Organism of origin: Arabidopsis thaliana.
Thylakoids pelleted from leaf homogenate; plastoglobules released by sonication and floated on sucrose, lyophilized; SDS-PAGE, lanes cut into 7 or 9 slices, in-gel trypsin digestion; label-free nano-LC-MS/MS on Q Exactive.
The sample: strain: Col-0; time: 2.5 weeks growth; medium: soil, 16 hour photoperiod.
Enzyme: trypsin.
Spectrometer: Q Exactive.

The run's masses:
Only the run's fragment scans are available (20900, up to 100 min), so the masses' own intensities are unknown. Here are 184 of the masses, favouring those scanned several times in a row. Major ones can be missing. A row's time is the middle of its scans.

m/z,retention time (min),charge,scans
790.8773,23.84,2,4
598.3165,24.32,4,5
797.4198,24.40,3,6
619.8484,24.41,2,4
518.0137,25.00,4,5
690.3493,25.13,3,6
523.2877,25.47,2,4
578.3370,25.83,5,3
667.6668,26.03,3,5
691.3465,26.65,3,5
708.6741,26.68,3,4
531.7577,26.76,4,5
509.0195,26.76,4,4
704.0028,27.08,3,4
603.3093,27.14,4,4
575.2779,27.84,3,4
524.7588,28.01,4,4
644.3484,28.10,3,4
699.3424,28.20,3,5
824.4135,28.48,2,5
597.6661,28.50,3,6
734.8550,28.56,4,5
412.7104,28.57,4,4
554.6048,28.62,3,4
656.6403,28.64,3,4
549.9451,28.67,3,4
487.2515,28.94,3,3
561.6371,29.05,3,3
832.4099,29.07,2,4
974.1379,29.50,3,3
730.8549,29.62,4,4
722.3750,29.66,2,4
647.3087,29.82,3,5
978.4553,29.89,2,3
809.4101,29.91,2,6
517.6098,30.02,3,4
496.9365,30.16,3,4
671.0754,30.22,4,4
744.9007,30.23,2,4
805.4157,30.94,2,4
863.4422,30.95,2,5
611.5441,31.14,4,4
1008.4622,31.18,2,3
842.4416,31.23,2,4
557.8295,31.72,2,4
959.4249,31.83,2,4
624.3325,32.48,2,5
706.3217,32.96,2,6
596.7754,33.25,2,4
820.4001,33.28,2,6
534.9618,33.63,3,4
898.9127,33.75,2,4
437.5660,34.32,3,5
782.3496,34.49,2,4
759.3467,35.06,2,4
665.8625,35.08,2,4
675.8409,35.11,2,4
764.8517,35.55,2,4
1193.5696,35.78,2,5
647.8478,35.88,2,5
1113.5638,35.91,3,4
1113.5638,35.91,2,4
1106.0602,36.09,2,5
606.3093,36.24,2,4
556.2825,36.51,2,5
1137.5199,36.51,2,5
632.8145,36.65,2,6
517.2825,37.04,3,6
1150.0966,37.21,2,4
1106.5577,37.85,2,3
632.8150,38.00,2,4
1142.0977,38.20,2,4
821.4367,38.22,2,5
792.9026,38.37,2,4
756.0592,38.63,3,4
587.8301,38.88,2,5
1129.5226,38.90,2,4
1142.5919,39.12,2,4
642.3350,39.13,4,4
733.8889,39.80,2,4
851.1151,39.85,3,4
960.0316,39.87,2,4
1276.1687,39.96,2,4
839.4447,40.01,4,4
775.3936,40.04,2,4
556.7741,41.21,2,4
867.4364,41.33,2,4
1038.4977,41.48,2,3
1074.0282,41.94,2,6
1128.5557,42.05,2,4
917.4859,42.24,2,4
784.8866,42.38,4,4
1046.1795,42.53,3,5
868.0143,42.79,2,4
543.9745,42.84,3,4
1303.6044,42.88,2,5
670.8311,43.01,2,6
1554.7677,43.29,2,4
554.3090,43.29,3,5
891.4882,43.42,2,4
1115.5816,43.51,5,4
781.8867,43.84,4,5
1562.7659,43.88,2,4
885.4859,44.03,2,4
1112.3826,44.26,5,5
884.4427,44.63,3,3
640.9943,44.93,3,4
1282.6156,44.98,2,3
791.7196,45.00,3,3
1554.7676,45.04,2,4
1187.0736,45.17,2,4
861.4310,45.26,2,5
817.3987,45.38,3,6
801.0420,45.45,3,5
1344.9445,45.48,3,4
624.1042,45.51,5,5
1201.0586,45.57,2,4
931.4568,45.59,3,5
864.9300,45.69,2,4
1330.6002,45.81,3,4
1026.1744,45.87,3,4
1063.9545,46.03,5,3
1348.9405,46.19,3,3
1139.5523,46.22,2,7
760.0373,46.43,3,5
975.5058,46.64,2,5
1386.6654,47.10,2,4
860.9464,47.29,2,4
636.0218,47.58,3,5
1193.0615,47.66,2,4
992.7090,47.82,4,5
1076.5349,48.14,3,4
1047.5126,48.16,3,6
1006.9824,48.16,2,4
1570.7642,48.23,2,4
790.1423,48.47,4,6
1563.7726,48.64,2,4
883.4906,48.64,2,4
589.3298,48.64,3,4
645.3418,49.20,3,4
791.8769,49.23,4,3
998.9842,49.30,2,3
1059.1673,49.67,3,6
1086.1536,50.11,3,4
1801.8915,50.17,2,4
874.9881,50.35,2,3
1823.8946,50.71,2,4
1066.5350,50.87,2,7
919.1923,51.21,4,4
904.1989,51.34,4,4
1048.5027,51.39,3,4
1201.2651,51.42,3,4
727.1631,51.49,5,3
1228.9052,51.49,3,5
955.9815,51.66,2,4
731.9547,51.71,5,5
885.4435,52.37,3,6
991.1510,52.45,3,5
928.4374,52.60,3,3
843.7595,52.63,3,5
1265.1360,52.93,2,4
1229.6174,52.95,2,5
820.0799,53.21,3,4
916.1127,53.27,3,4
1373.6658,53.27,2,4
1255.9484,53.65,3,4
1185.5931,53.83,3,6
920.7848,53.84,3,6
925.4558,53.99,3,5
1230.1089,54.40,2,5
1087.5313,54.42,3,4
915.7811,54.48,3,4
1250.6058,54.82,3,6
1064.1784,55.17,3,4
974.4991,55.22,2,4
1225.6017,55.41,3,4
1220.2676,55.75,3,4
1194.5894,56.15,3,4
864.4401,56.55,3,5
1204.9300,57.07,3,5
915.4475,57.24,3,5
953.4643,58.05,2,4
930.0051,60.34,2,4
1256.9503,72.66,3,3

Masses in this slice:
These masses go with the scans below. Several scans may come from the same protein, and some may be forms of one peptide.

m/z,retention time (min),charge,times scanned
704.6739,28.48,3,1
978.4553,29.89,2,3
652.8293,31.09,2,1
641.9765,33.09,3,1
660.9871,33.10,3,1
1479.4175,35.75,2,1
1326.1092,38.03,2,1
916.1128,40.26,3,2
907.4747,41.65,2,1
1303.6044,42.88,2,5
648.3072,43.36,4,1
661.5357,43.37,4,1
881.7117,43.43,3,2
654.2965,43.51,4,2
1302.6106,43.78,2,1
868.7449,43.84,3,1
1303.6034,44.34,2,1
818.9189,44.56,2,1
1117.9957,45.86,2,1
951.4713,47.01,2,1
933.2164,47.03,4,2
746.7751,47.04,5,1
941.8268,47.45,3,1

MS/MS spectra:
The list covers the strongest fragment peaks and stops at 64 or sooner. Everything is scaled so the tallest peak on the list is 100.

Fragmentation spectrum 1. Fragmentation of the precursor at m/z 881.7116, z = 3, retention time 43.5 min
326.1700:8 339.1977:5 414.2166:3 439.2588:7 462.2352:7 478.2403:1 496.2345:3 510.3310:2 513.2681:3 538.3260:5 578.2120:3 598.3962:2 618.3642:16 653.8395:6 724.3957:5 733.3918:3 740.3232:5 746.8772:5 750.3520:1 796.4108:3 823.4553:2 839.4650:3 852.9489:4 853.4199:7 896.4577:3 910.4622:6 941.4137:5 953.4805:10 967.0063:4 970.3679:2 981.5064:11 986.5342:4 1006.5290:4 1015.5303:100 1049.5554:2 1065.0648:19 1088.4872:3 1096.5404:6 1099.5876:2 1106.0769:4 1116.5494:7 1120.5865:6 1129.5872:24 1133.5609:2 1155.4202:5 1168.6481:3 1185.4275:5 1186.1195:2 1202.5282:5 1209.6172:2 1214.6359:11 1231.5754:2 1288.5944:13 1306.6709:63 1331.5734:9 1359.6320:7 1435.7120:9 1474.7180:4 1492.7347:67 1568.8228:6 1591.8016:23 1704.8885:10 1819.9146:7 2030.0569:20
Candidate: SEIPEYLNGEVAGDYGYDPFGLGK, carrying an iron(III) ion in place of three protons (+52.911 Da) at an undetermined site
Est. probability: 40%
Could also be: none close
Protein: Chlorophyll a-b binding protein CP26, chloroplastic (LHCB5, Q9XF89), if the peptide is right
Annotation: y6 = 618.36 | y7 = 733.39 | y8 = 896.46 | y9 = 953.48 | y10 = 1116.55 | b10 = 1185.43 | y11 = 1231.58 | y12 = 1288.59 | y13 = 1359.63

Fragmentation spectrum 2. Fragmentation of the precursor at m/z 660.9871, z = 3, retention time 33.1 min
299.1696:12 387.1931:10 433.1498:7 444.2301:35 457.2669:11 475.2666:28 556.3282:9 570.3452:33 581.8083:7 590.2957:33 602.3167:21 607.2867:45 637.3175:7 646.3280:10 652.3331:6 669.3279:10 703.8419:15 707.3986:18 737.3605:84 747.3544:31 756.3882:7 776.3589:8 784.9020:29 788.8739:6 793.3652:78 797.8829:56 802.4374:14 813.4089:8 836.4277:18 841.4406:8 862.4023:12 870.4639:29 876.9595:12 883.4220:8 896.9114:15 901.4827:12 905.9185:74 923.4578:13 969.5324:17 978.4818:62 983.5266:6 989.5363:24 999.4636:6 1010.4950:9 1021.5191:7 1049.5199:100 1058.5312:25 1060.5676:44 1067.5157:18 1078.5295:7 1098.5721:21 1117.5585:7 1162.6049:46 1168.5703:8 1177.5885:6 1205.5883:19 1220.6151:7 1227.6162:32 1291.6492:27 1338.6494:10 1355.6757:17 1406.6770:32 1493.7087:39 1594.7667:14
Candidate: AVSETSDELAK[Carbamidomethyl]WYGPDR
Est. probability: 90%
Could also be: none close
Protein: Chlorophyll a-b binding protein CP26, chloroplastic (LHCB5, Q9XF89)
Annotation: b4 = 387.19 | int. LAK[Carbamidomethyl]W = 556.33 | y9^2 = 581.81 | y5 = 607.29 | y10-18^2 = 637.32 | y10^2 = 646.33 | y11^2 = 703.84 | y12^2 = 747.35 | b14-18^2 = 788.87 | y6 = 793.37 | b14^2 = 797.88 | y14^2 = 862.40 | y15-18^2 = 896.91 | y15^2 = 905.92 | y7 = 978.48 | y8 = 1049.52 | y9 = 1162.60 | y10 = 1291.65 | y11 = 1406.68 | y12 = 1493.71

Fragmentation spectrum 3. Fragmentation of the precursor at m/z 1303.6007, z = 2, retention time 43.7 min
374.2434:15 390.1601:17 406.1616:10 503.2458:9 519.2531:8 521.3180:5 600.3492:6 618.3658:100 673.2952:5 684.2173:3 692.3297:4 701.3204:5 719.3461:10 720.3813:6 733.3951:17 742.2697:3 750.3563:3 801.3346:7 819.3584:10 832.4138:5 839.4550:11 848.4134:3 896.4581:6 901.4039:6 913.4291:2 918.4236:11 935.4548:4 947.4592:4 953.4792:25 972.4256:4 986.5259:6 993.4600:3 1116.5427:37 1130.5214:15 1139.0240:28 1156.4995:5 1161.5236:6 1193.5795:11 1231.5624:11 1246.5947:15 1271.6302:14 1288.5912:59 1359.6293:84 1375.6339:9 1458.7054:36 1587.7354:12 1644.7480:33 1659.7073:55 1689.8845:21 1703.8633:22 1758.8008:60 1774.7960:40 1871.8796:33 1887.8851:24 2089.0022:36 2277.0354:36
Candidate: no peptide assigned

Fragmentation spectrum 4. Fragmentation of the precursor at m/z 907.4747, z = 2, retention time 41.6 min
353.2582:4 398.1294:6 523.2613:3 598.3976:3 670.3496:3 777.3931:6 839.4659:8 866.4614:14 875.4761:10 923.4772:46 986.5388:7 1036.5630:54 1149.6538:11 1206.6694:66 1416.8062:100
Candidate: YSM[Oxidation]PIGILGPVFYNAR
Est. probability: 90%
Could also be: none close
Protein: hypothetical protein (AT9943_LOCUS19915, A0A7G2F9X6)
Annotation: y4 = 523.26 | y7 = 866.46 | precursor-64^2 = 875.48 | y8 = 923.48 | y9 = 1036.56 | y10 = 1149.65 | y11 = 1206.67 | y13 = 1416.81

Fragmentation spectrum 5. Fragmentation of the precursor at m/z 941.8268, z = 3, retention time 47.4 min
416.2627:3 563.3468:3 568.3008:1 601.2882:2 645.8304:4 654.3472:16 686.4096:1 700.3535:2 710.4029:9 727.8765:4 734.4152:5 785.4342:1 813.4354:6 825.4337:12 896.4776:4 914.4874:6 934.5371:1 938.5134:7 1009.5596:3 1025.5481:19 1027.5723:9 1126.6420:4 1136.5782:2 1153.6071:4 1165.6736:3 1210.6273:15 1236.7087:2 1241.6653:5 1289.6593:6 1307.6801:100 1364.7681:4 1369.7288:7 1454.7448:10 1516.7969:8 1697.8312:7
Candidate: IKDEDIVTLVDQFPGQSIDFFGALR
Est. probability: 99%
Could also be: none close
Protein: Ribulose bisphosphate carboxylase/oxygenase activase, chloroplastic (RCA, P10896)
Annotation: y4 = 416.26 | y10-18^2 = 568.30 | b5 = 601.29 | y12-17^2 = 645.83 | y12^2 = 654.35 | y6 = 710.40 | y13^2 = 727.88 | b7 = 813.44 | y7 = 825.43 | b8-18 = 896.48 | b8 = 914.49 | y8 = 938.51 | b9-18 = 1009.56 | y9 = 1025.55 | b9 = 1027.57 | b10 = 1126.64 | y10-17 = 1136.58 | y10 = 1153.61 | y11 = 1210.63 | b11 = 1241.67 | y12-18 = 1289.66 | y12 = 1307.68 | b12 = 1369.73 | y13 = 1454.74 | b13 = 1516.80 | y15 = 1697.83

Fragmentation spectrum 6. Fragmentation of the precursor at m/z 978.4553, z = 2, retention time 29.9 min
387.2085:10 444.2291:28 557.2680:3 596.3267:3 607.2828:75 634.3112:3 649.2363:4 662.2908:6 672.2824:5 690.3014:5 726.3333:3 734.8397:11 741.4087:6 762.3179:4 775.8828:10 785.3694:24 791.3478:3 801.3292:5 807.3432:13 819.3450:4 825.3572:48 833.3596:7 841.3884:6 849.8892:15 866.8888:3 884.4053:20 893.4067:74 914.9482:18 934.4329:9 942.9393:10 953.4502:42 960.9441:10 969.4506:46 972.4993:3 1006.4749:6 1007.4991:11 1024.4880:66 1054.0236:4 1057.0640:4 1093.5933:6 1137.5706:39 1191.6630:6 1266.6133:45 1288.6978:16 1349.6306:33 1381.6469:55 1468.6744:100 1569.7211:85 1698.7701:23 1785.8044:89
Against scan 2, this peptide measures about 25.04 Da lighter. The peaks in common include that scan's y5. Moved by the same mass, divided by the ion's charge: that scan's b14^2 to 785.37, y7 to 953.45, y8 to 1024.49, y9 to 1137.57, y10 to 1266.61.
Candidate: AVSETSDELAKW[Dioxidation]YGPDR
Est. probability: 90%
Could also be: none close
Protein: Chlorophyll a-b binding protein CP26, chloroplastic (LHCB5, Q9XF89)
Annotation: y3 = 387.21 | y4 = 444.23 | b11-18^2 = 557.27 | y5 = 607.28 | b7-18 = 672.28 | b7 = 690.30 | y12-17^2 = 726.33 | y12^2 = 734.84 | b14^2 = 785.37 | a8 = 791.35 | b8-18 = 801.33 | y6-18 = 807.34 | b8 = 819.35 | y6 = 825.36 | y14-17^2 = 841.39 | y14^2 = 849.89 | y15-18^2 = 884.41 | y15^2 = 893.41 | y16-17^2 = 934.43 | y16^2 = 942.94 | y7 = 953.45 | precursor-18^2 = 969.45 | y8-18 = 1006.47 | y8 = 1024.49 | y9 = 1137.57 | y10 = 1266.61 | b12 = 1349.63 | y11 = 1381.65 | y12 = 1468.67 | b14 = 1569.72 | y14 = 1698.77 | y15 = 1785.80

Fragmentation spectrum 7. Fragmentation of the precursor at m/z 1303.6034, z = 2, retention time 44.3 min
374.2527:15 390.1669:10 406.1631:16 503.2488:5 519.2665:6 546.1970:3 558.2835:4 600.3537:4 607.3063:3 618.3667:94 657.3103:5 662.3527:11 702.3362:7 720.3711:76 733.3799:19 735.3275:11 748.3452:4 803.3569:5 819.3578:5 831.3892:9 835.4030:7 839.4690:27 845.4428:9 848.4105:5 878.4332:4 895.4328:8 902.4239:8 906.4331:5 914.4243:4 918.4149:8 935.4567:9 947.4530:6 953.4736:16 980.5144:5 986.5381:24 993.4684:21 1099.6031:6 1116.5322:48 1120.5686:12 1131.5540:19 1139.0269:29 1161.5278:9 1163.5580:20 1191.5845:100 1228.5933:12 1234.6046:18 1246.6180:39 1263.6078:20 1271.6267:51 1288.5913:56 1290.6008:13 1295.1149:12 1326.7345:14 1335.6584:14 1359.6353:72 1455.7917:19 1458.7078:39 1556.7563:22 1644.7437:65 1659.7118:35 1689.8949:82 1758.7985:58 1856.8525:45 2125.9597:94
Candidate: SEIP[Oxidation]EYLNGEVAGDYGYDPFGLGK
Est. probability: 40%
Could also be: none close
Protein: Chlorophyll a-b binding protein CP26, chloroplastic (LHCB5, Q9XF89), if the peptide is right
Annotation: int. P[Oxidation]EY = 406.16 | y6 = 618.37 | y7 = 733.38 | b6 = 735.33 | b7 = 848.41 | y8-18 = 878.43 | y9-18 = 935.46 | y9 = 953.47 | y10 = 1116.53 | y21^2 = 1139.03 | y12 = 1288.59 | precursor-17^2 = 1295.11 | y13 = 1359.64 | y14 = 1458.71 | y16 = 1644.74 | y17 = 1758.80

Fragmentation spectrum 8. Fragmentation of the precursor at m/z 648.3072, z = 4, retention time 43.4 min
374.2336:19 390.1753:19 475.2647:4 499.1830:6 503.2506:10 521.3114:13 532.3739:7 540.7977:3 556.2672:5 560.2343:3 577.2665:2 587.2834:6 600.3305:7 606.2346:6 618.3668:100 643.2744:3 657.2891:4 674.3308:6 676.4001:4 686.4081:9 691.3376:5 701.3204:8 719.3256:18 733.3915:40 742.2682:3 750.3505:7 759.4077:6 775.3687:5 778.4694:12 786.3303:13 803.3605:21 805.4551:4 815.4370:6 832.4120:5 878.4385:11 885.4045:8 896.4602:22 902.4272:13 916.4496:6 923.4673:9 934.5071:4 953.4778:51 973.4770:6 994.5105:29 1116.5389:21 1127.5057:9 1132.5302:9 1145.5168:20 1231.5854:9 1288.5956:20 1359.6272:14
Candidate: SEIPEYLNGEVAGDYGYDPFGLGK
Est. probability: 99%
Could also be: none close
Protein: Chlorophyll a-b binding protein CP26, chloroplastic (LHCB5, Q9XF89)
Annotation: y4 = 374.23 | int. DYGY = 499.18 | int. IPEY = 503.25 | y5 = 521.31 | b5 = 556.27 | y6 = 618.37 | a6 = 691.34 | b6-18 = 701.32 | b6 = 719.33 | y7 = 733.39 | b7 = 832.41 | y8-18 = 878.44 | y8 = 896.46 | y9 = 953.48 | y10 = 1116.54 | b10 = 1132.53 | b11 = 1231.59 | y12 = 1288.60 | b13 = 1359.63

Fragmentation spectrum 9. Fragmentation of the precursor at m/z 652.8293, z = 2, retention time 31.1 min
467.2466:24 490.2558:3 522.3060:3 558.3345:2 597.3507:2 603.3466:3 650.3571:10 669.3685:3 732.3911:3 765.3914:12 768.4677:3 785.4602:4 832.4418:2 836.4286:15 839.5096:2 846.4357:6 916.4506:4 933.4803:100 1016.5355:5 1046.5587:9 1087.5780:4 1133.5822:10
Candidate: EEIPADQYALR
Est. probability: 99%
Could also be: none close
Protein: Thioredoxin family protein (MED24.18, Q940I2)
Annotation: y8^2 = 467.25 | y4 = 522.31 | y5 = 650.36 | y6 = 765.39 | y7 = 836.43 | y8-17 = 916.45 | y8 = 933.48 | y9 = 1046.56

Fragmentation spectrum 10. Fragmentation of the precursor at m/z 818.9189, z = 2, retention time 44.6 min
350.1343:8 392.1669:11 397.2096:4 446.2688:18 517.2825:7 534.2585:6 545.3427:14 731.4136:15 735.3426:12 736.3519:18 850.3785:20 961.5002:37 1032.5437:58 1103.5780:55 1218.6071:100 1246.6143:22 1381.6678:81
Candidate: AALYDAAETWVDALK
Est. probability: 99%
Could also be: none close
Protein: Prostaglandin E synthase 2 (C24_LOCUS24223, A0A5S9YBA4)
Annotation: int. YDA = 350.13 | y4 = 446.27 | b5 = 534.26 | y6 = 731.41 | y8 = 961.50 | y9 = 1032.54 | y10 = 1103.58 | y11 = 1218.61 | y12 = 1381.67

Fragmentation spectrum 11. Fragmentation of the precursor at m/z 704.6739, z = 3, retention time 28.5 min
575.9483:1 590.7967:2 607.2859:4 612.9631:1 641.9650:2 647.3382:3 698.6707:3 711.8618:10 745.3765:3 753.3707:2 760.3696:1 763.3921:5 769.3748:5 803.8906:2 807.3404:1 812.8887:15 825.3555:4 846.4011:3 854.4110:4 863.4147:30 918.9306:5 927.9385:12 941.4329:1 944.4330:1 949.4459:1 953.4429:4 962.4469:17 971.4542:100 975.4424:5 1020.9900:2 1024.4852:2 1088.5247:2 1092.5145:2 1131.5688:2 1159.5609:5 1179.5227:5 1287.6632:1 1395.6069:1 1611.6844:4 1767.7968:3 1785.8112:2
Compared with scan 6, this peptide measures about 156.10 Da heavier. Moved by the same mass, divided by the ion's charge: scan 6's y5 to 763.39 (y6 here), y12^2 to 812.89 (y13^2 here), y14^2 to 927.94 (y15^2 here), y15^2 to 971.45 (y16^2 here), y16^2 to 1020.99 (y17^2 here).
Candidate: AVSETSDELAKW[Dioxidation]YGPDRR
Est. probability: 85%
Could also be: none close
Protein: Chlorophyll a-b binding protein CP26, chloroplastic (LHCB5, Q9XF89)
Annotation: y9^2 = 590.80 | y10^2 = 647.34 | precursor-18^3 = 698.67 | y11^2 = 711.86 | y6-18 = 745.38 | y12-18^2 = 760.37 | y6 = 763.39 | y12^2 = 769.37 | y13-18^2 = 803.89 | y13^2 = 812.89 | y14-18^2 = 854.41 | y14^2 = 863.41 | y15-18^2 = 918.93 | y15^2 = 927.94 | y16-18^2 = 962.45 | y16^2 = 971.45 | y17^2 = 1020.99 | y8-17 = 1092.51 | b11 = 1131.57

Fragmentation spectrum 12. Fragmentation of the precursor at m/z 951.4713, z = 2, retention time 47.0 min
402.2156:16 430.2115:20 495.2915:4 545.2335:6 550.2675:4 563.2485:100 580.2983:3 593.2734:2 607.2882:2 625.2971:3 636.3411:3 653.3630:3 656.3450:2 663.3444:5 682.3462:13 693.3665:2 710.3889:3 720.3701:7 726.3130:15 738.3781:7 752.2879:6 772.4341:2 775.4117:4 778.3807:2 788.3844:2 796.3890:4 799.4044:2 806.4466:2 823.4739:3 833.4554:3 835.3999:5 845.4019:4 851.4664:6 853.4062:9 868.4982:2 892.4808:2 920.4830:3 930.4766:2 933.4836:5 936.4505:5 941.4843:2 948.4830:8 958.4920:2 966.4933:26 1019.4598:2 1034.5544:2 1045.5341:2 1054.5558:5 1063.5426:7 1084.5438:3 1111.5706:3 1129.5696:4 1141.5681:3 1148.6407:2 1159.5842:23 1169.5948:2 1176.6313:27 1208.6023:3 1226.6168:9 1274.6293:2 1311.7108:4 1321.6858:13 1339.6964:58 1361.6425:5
Candidate: no peptide assigned

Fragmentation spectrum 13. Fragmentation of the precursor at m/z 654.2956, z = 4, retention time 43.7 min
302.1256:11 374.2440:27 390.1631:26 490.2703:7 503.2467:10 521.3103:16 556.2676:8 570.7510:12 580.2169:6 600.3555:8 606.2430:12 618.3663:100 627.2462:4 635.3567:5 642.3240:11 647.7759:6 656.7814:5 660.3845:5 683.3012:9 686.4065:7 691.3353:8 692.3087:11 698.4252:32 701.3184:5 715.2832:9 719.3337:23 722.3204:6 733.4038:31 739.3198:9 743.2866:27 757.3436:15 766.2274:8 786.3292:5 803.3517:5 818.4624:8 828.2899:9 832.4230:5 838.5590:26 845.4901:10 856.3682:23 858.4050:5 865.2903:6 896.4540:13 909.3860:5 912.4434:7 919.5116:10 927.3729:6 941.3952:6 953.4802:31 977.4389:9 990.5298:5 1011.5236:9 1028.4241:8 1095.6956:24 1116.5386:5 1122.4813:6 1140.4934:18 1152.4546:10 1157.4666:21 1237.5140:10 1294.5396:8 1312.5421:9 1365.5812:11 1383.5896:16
Candidate: SEIPEYLNGEVAGDYGYDPFGLGK + an aluminium ion in place of three protons (+23.958 Da) (site open)
Est. probability: 40%
Could also be: none close
Protein: Chlorophyll a-b binding protein CP26, chloroplastic (LHCB5, Q9XF89), if the peptide is right
Annotation: y4 = 374.24 | y5 = 521.31 | b5 = 556.27 | y10^2 = 570.75 | y6 = 618.37 | y12-18^2 = 647.78 | y12^2 = 656.78 | y13-18^2 = 683.30 | a6 = 691.34 | y13^2 = 692.31 | b6-18 = 701.32 | b6 = 719.33 | y7 = 757.34 | b7 = 832.42 | y9 = 977.44 | y10-18 = 1122.48 | y10 = 1140.49 | y11-18 = 1237.51 | y12-18 = 1294.54 | y12 = 1312.54 | y13-18 = 1365.58 | y13 = 1383.59

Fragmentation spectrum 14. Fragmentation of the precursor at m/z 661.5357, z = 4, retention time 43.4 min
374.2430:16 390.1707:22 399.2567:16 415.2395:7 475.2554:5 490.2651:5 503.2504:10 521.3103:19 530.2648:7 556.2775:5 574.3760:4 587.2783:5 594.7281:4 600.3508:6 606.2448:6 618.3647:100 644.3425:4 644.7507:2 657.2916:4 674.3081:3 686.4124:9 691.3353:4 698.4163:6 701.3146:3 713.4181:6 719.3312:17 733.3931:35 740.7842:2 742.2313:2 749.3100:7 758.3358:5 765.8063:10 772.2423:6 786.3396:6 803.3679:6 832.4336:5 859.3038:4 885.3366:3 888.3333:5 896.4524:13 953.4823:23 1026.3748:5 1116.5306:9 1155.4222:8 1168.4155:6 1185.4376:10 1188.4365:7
Candidate: SEIPEYLNGEVAGDYGYDPFGLGK with an iron(III) ion in place of three protons (+52.911 Da) (unlocalised)
Est. probability: 40%
Could also be: none close
Protein: Chlorophyll a-b binding protein CP26, chloroplastic (LHCB5, Q9XF89), if the peptide is right
Annotation: y4 = 374.24 | int. PEY = 390.17 | int. PFGL = 415.24 | int. IPEY = 503.25 | y5 = 521.31 | y6 = 618.36 | y7 = 733.39 | b6 = 772.24 | b7 = 885.34 | y8 = 896.45 | y9 = 953.48 | y10 = 1116.53 | b10-17 = 1168.42 | b10 = 1185.44

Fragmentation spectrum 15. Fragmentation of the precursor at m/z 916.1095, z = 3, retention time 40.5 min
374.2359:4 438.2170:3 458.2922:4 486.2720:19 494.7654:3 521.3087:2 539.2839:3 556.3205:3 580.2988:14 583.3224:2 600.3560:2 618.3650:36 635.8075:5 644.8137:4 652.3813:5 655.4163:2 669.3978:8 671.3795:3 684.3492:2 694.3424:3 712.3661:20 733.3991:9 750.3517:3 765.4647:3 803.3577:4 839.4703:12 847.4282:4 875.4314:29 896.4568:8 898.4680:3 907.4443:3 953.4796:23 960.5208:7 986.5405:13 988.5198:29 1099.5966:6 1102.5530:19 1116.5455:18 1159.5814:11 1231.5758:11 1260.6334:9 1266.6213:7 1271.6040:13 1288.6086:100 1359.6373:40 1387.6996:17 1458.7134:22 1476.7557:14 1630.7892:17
Relative to scan 8, this peptide measures about 156.11 Da heavier. The peaks in common include scan 8's y4, y5, y6, y7, y8, y9 and y10. Moved by the same mass: that scan's b5 to 712.37 (b6 here), b6 to 875.43 (b7 here), b7 to 988.52 (b8 here), b10 to 1288.61 (b11 here), b11 to 1387.70 (b12 here).
Candidate: RSEIPEYLNGEVAGDYGYDPFGLGK
Est. probability: 99%
Could also be: none close
Protein: Chlorophyll a-b binding protein CP26, chloroplastic (LHCB5, Q9XF89)
Annotation: y4 = 374.24 | b7^2 = 438.22 | b4 = 486.27 | b8^2 = 494.77 | y5 = 521.31 | b10^2 = 580.30 | b5 = 583.32 | y6 = 618.37 | b11-18^2 = 635.81 | b11^2 = 644.81 | b12^2 = 694.34 | b6 = 712.37 | y7 = 733.40 | b7 = 875.43 | y8 = 896.46 | y9 = 953.48 | a8 = 960.52 | b8 = 988.52 | b9 = 1102.55 | y10 = 1116.55 | b10 = 1159.58 | y11 = 1231.58 | a11 = 1260.63 | b11-17 = 1271.60 | b11 = 1288.61 | y13 = 1359.64 | b12 = 1387.70 | b13 = 1458.71 | b15 = 1630.79

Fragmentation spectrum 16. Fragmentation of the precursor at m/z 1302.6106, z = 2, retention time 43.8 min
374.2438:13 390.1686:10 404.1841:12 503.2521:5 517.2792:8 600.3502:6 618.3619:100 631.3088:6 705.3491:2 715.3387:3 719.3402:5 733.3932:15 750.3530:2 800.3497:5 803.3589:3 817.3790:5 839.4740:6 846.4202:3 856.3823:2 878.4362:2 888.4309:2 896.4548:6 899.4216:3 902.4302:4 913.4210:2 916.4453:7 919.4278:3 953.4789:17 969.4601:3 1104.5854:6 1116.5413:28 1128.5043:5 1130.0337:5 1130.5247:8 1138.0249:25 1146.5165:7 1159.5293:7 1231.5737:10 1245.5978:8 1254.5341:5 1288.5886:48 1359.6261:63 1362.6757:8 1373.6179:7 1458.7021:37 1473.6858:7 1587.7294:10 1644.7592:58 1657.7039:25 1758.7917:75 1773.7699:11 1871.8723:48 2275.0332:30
Against scan 8, the neutral mass is about 14.01 Da heavier. Recurring here: that scan's y4, y6, y7, y8, y9, y10 and y12. Moved by the same mass: scan 8's b7 to 846.42, b10 to 1146.52, b11 to 1245.60.
Candidate: SEIPE[Methyl]YLNGEVAGDYGYDPFGLGK
Est. probability: 85%
Could also be: none close
Protein: Chlorophyll a-b binding protein CP26, chloroplastic (LHCB5, Q9XF89)
Annotation: y4 = 374.24 | int. PE[Methyl]Y = 404.18 | y6 = 618.36 | int. PE[Methyl]YLN = 631.31 | b6-18 = 715.34 | y7 = 733.39 | b7 = 846.42 | y8-18 = 878.44 | y8 = 896.45 | y9 = 953.48 | y10 = 1116.54 | b10-18 = 1128.50 | y21^2 = 1138.02 | b10 = 1146.52 | y11 = 1231.57 | b11 = 1245.60 | y12 = 1288.59 | y13 = 1359.63 | y14 = 1458.70 | y15 = 1587.73 | y16 = 1644.76 | y17 = 1758.79 | y18 = 1871.87 | y21 = 2275.03

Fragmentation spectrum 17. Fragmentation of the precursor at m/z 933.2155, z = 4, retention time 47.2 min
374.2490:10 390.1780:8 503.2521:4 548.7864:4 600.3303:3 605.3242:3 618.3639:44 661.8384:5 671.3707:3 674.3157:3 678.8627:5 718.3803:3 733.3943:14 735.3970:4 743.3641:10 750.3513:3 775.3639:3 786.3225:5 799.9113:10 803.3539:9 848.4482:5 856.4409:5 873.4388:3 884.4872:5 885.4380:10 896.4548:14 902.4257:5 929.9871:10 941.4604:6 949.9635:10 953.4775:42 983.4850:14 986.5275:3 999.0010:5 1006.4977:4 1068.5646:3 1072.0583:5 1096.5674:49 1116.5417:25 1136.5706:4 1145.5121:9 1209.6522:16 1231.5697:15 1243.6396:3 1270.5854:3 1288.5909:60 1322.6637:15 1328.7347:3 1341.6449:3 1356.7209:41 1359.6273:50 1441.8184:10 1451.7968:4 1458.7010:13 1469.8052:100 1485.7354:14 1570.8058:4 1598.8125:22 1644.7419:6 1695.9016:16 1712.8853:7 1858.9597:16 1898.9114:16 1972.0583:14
Against scan 15, this peptide measures about 983.53 Da heavier. Recurring here: scan 15's y6, y7, y8, y9, y10, y11 and y13. Moved by the same mass, divided by the ion's charge: scan 15's b4 to 1469.81 (b13 here), b6 to 1695.90 (b15 here), b7 to 1858.96 (b16 here), b7^2 to 929.99 (b16^2 here), b8 to 1972.06 (b17 here).
Candidate: IFLPDGLLDRSEIPEYLNGEVAGDYGYDPFGLGK
Est. probability: 99%
Could also be: none close
Protein: Chlorophyll a-b binding protein CP26, chloroplastic (LHCB5, Q9XF89)
Annotation: b3 = 374.25 | int. IPEY = 503.25 | y6 = 618.36 | int. PEYLNG = 674.32 | b12^2 = 678.86 | y7 = 733.39 | b15^2 = 848.45 | y8 = 896.45 | b16^2 = 929.99 | y9 = 953.48 | b17^2 = 986.53 | b19^2 = 1072.06 | y10 = 1116.54 | y11 = 1231.57 | y12-18 = 1270.59 | y12 = 1288.59 | a12 = 1328.73 | b12 = 1356.72 | y13 = 1359.63 | a13 = 1441.82 | b13-18 = 1451.80 | y14 = 1458.70 | b13 = 1469.81 | b15 = 1695.90 | b16 = 1858.96 | b17 = 1972.06

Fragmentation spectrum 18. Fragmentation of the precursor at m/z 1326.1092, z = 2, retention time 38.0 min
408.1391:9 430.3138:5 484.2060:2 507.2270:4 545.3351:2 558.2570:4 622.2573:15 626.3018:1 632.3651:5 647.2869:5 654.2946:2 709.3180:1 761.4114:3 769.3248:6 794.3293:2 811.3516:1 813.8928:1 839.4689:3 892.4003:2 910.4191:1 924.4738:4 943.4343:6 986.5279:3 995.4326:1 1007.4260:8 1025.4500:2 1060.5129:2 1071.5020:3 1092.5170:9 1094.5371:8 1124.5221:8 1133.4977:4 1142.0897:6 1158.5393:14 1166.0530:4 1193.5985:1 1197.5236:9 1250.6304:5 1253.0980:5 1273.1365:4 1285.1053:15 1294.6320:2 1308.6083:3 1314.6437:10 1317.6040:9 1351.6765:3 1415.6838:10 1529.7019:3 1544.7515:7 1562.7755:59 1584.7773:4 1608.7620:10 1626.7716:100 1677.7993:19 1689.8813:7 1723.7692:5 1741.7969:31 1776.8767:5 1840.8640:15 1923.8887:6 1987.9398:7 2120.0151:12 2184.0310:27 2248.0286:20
Candidate: QQFPYM[Oxidation]VDPNTGVSM[Oxidation]YESDGIIK
Est. probability: 99%
Could also be: none close
Protein: Thioredoxin family protein (MED24.18, Q940I2)
Annotation: y4 = 430.31 | int. PYM[Oxidation]V = 507.23 | y5 = 545.34 | int. PYM[Oxidation]VD = 622.26 | y6 = 632.37 | b5-17 = 647.29 | y7 = 761.41 | b6-17 = 794.33 | b6 = 811.35 | y15^2 = 813.89 | b7-18 = 892.40 | b7 = 910.42 | y8 = 924.47 | b8-18 = 1007.43 | b8 = 1025.45 | y9 = 1071.50 | y20-64^2 = 1092.52 | y10-64 = 1094.54 | y20^2 = 1124.52 | y10 = 1158.54 | y12-64 = 1250.63 | y22-18^2 = 1253.10 | y12 = 1314.64 | precursor-17^2 = 1317.60 | y13-64 = 1351.68 | y13 = 1415.68 | y14 = 1529.70 | y15-64 = 1562.78 | y15-18 = 1608.76 | y15 = 1626.77 | y16-64 = 1677.80 | y16-18 = 1723.77 | y16 = 1741.80 | y17-64 = 1776.88 | y17 = 1840.86 | y18 = 1987.94 | y20-64 = 2184.03 | y20 = 2248.03

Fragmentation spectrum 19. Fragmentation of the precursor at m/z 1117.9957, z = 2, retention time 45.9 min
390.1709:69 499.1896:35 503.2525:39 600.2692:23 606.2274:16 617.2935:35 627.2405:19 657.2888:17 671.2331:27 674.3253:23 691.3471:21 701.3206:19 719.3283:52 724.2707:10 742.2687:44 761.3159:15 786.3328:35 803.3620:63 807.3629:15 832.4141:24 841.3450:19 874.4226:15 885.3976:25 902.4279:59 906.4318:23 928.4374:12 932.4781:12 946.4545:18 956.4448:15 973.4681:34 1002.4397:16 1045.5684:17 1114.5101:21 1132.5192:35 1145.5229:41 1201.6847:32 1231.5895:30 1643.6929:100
Relative to scan 8, this peptide measures about 355.22 Da lighter. Recurring here: scan 8's b6, b7, b10 and b11. Shifted by that mass: scan 8's y10 to 761.32 (y6 here).
Candidate: SEIPEYLNGEVAGDYGYDPF
Est. probability: 90%
Could also be: none close
Protein: Chlorophyll a-b binding protein CP26, chloroplastic (LHCB5, Q9XF89)
Annotation: int. IPEY = 503.25 | int. PEYLN = 617.29 | b6-18 = 701.32 | b6 = 719.33 | y6 = 761.32 | b7 = 832.41 | b8-18 = 928.44 | b8 = 946.45 | b10-18 = 1114.51 | b10 = 1132.52 | b11 = 1231.59

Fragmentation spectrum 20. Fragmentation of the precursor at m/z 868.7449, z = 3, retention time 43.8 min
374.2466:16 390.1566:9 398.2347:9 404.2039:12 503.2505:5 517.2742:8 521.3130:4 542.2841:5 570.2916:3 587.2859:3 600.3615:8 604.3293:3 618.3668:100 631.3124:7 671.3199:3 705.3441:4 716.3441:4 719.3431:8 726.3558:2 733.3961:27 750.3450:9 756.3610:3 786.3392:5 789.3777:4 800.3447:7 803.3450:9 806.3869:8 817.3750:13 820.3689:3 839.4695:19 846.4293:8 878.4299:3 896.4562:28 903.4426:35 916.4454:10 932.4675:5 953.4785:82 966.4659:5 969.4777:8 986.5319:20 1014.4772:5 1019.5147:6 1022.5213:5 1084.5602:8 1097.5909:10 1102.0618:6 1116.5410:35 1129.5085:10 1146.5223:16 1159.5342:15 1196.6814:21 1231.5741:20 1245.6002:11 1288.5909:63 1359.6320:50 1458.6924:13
Candidate: SEIPE[Methyl]YLNGEVAGDYGYDPFGLGK
Est. probability: 45%
Could also be: SE[Methyl]IPEYLNGEVAGDYGYDPFGLGK (40%)
Protein: Chlorophyll a-b binding protein CP26, chloroplastic (LHCB5, Q9XF89)
Annotation (best match): y4 = 374.25 | y5 = 521.31 | a5 = 542.28 | b5 = 570.29 | y6 = 618.37 | int. PE[Methyl]YLN = 631.31 | y13-18^2 = 671.32 | y7 = 733.40 | b7 = 846.43 | y8-18 = 878.43 | y8 = 896.46 | y9 = 953.48 | y10 = 1116.54 | b10-17 = 1129.51 | b10 = 1146.52 | y11 = 1231.57 | b11 = 1245.60 | y12 = 1288.59 | y13 = 1359.63 | y14 = 1458.69

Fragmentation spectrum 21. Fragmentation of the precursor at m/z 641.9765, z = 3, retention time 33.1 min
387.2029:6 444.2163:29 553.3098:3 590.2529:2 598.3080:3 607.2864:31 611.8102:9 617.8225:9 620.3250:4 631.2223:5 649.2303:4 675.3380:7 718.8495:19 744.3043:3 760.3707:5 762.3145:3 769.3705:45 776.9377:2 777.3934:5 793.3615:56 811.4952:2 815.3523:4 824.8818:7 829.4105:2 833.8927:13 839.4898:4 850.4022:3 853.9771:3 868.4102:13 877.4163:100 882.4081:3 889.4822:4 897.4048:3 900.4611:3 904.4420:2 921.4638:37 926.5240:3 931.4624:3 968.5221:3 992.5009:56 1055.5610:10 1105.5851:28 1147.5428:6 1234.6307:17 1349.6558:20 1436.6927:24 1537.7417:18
Compared with scan 2, the neutral mass is about 57.03 Da lighter. The peaks in common include that scan's y5 and y6. Moved by the same mass, divided by the ion's charge: scan 2's b14^2 to 769.37, y7 to 921.46, y8 to 992.50, y9 to 1105.59, y10 to 1234.63.
Candidate: AVSETSDELAKWYGPDR
Est. probability: 99%
Could also be: none close
Protein: Chlorophyll a-b binding protein CP26, chloroplastic (LHCB5, Q9XF89)
Annotation: y3 = 387.20 | y4 = 444.22 | y5-17 = 590.25 | y5 = 607.29 | y10^2 = 617.82 | y11^2 = 675.34 | y12^2 = 718.85 | b14-18^2 = 760.37 | b14^2 = 769.37 | y6 = 793.36 | y14-18^2 = 824.88 | y14^2 = 833.89 | y15-18^2 = 868.41 | y15^2 = 877.42 | y7-17 = 904.44 | y7 = 921.46 | y8 = 992.50 | y9 = 1105.59 | y10 = 1234.63 | y11 = 1349.66 | y12 = 1436.69 | b14 = 1537.74

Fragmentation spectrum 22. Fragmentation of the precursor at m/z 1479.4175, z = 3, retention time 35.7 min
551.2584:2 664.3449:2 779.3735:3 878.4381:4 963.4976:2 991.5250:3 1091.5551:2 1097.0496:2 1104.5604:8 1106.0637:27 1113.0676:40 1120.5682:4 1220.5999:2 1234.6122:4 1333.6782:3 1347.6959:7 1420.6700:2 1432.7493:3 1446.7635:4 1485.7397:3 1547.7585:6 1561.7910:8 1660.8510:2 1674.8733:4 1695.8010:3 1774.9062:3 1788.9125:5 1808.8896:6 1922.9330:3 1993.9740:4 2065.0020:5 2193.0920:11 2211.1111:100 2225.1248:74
Candidate: no peptide assigned

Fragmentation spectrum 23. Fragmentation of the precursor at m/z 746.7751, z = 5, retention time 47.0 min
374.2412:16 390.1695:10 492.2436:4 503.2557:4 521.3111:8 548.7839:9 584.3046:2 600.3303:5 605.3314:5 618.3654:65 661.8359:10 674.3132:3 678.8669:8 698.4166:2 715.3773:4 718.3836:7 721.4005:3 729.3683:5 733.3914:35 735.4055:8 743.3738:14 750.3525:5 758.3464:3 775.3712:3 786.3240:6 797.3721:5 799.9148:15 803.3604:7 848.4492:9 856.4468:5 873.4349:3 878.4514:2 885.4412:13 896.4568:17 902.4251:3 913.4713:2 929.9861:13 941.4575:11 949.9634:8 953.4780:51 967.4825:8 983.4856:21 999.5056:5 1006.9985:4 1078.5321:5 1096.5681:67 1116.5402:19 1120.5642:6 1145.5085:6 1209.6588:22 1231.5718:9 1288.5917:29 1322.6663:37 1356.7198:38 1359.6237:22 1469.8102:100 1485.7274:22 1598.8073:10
The same neutral mass as scan 17, at another charge and at about the same time. Shared peaks include that scan's y6, y7, y8, y9, y10, y11, y12 and y13.
Candidate: IFLPDGLLDRSEIPEYLNGEVAGDYGYDPFGLGK
Est. probability: 90%
Could also be: none close
Protein: Chlorophyll a-b binding protein CP26, chloroplastic (LHCB5, Q9XF89)
Annotation: b3 = 374.24 | int. PEY = 390.17 | int. IPEY = 503.26 | y5 = 521.31 | b11-18^2 = 605.33 | y6 = 618.37 | int. PEYLNG = 674.31 | b12^2 = 678.87 | y7-18 = 715.38 | y7 = 733.39 | b13^2 = 735.41 | precursor-17^5 = 743.37 | b15^2 = 848.45 | y8-18 = 878.45 | y8 = 896.46 | b16^2 = 929.99 | y9 = 953.48 | y10 = 1116.54 | b11-18 = 1209.66 | y11 = 1231.57 | y12 = 1288.59 | b12 = 1356.72 | y13 = 1359.62 | b13 = 1469.81

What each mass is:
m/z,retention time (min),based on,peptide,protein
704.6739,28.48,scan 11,AVSETSDELAKW[Dioxidation]YGPDRR,LHCB5
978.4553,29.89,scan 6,AVSETSDELAKW[Dioxidation]YGPDR,LHCB5
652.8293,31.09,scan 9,EEIPADQYALR,MED24.18
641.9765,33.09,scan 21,AVSETSDELAKWYGPDR,LHCB5
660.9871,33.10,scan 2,AVSETSDELAK[Carbamidomethyl]WYGPDR,LHCB5
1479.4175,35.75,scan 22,unassigned,-
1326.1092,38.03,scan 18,QQFPYM[Oxidation]VDPNTGVSM[Oxidation]YESDGIIK,MED24.18
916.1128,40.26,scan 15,RSEIPEYLNGEVAGDYGYDPFGLGK,LHCB5
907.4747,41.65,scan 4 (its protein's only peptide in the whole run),YSM[Oxidation]PIGILGPVFYNAR,hypothetical protein (A0A7G2F9X6) (rests on one peptide)
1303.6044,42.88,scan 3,unassigned,-
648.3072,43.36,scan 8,SEIPEYLNGEVAGDYGYDPFGLGK,LHCB5
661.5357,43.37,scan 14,"SEIPEYLNGEVAGDYGYDPFGLGK plus an iron(III) ion in place of three protons (+52.911 Da), site not determined (only a guess)","LHCB5, if the peptide is right"
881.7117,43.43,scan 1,"SEIPEYLNGEVAGDYGYDPFGLGK and an iron(III) ion in place of three protons (+52.911 Da), position not fixed by the fragments (only a guess)","LHCB5, if the peptide is right"
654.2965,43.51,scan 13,SEIPEYLNGEVAGDYGYDPFGLGK with an aluminium ion in place of three protons (+23.958 Da) (unlocalised) (only a guess),"LHCB5, if the peptide is right"
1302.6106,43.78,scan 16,SEIPE[Methyl]YLNGEVAGDYGYDPFGLGK,LHCB5
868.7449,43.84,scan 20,SEIPE[Methyl]YLNGEVAGDYGYDPFGLGK (site uncertain),LHCB5
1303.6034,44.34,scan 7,SEIP[Oxidation]EYLNGEVAGDYGYDPFGLGK (only a guess),"LHCB5, if the peptide is right"
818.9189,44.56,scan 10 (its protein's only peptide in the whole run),AALYDAAETWVDALK,Prostaglandin E synthase 2 (A0A5S9YBA4) (rests on one peptide)
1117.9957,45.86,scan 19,SEIPEYLNGEVAGDYGYDPF,LHCB5
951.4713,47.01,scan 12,unassigned,-
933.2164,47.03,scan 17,IFLPDGLLDRSEIPEYLNGEVAGDYGYDPFGLGK,LHCB5
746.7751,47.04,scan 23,IFLPDGLLDRSEIPEYLNGEVAGDYGYDPFGLGK,LHCB5
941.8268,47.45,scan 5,IKDEDIVTLVDQFPGQSIDFFGALR,RCA

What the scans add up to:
- Scans 2, 6, 8, 11, 15, 16, 17, 19, 20, 21 and 23: 6 peptides of Chlorophyll a-b binding protein CP26, chloroplastic (LHCB5, Q9XF89). These scans cover residues 51-102 of its 280 residues. Scans 1, 7, 13 and 14 may belong here too.
- Scans 9 and 18: 2 peptides of Thioredoxin family protein (MED24.18, Q940I2). These scans cover residues 113-123 and 191-213 of its 339 residues.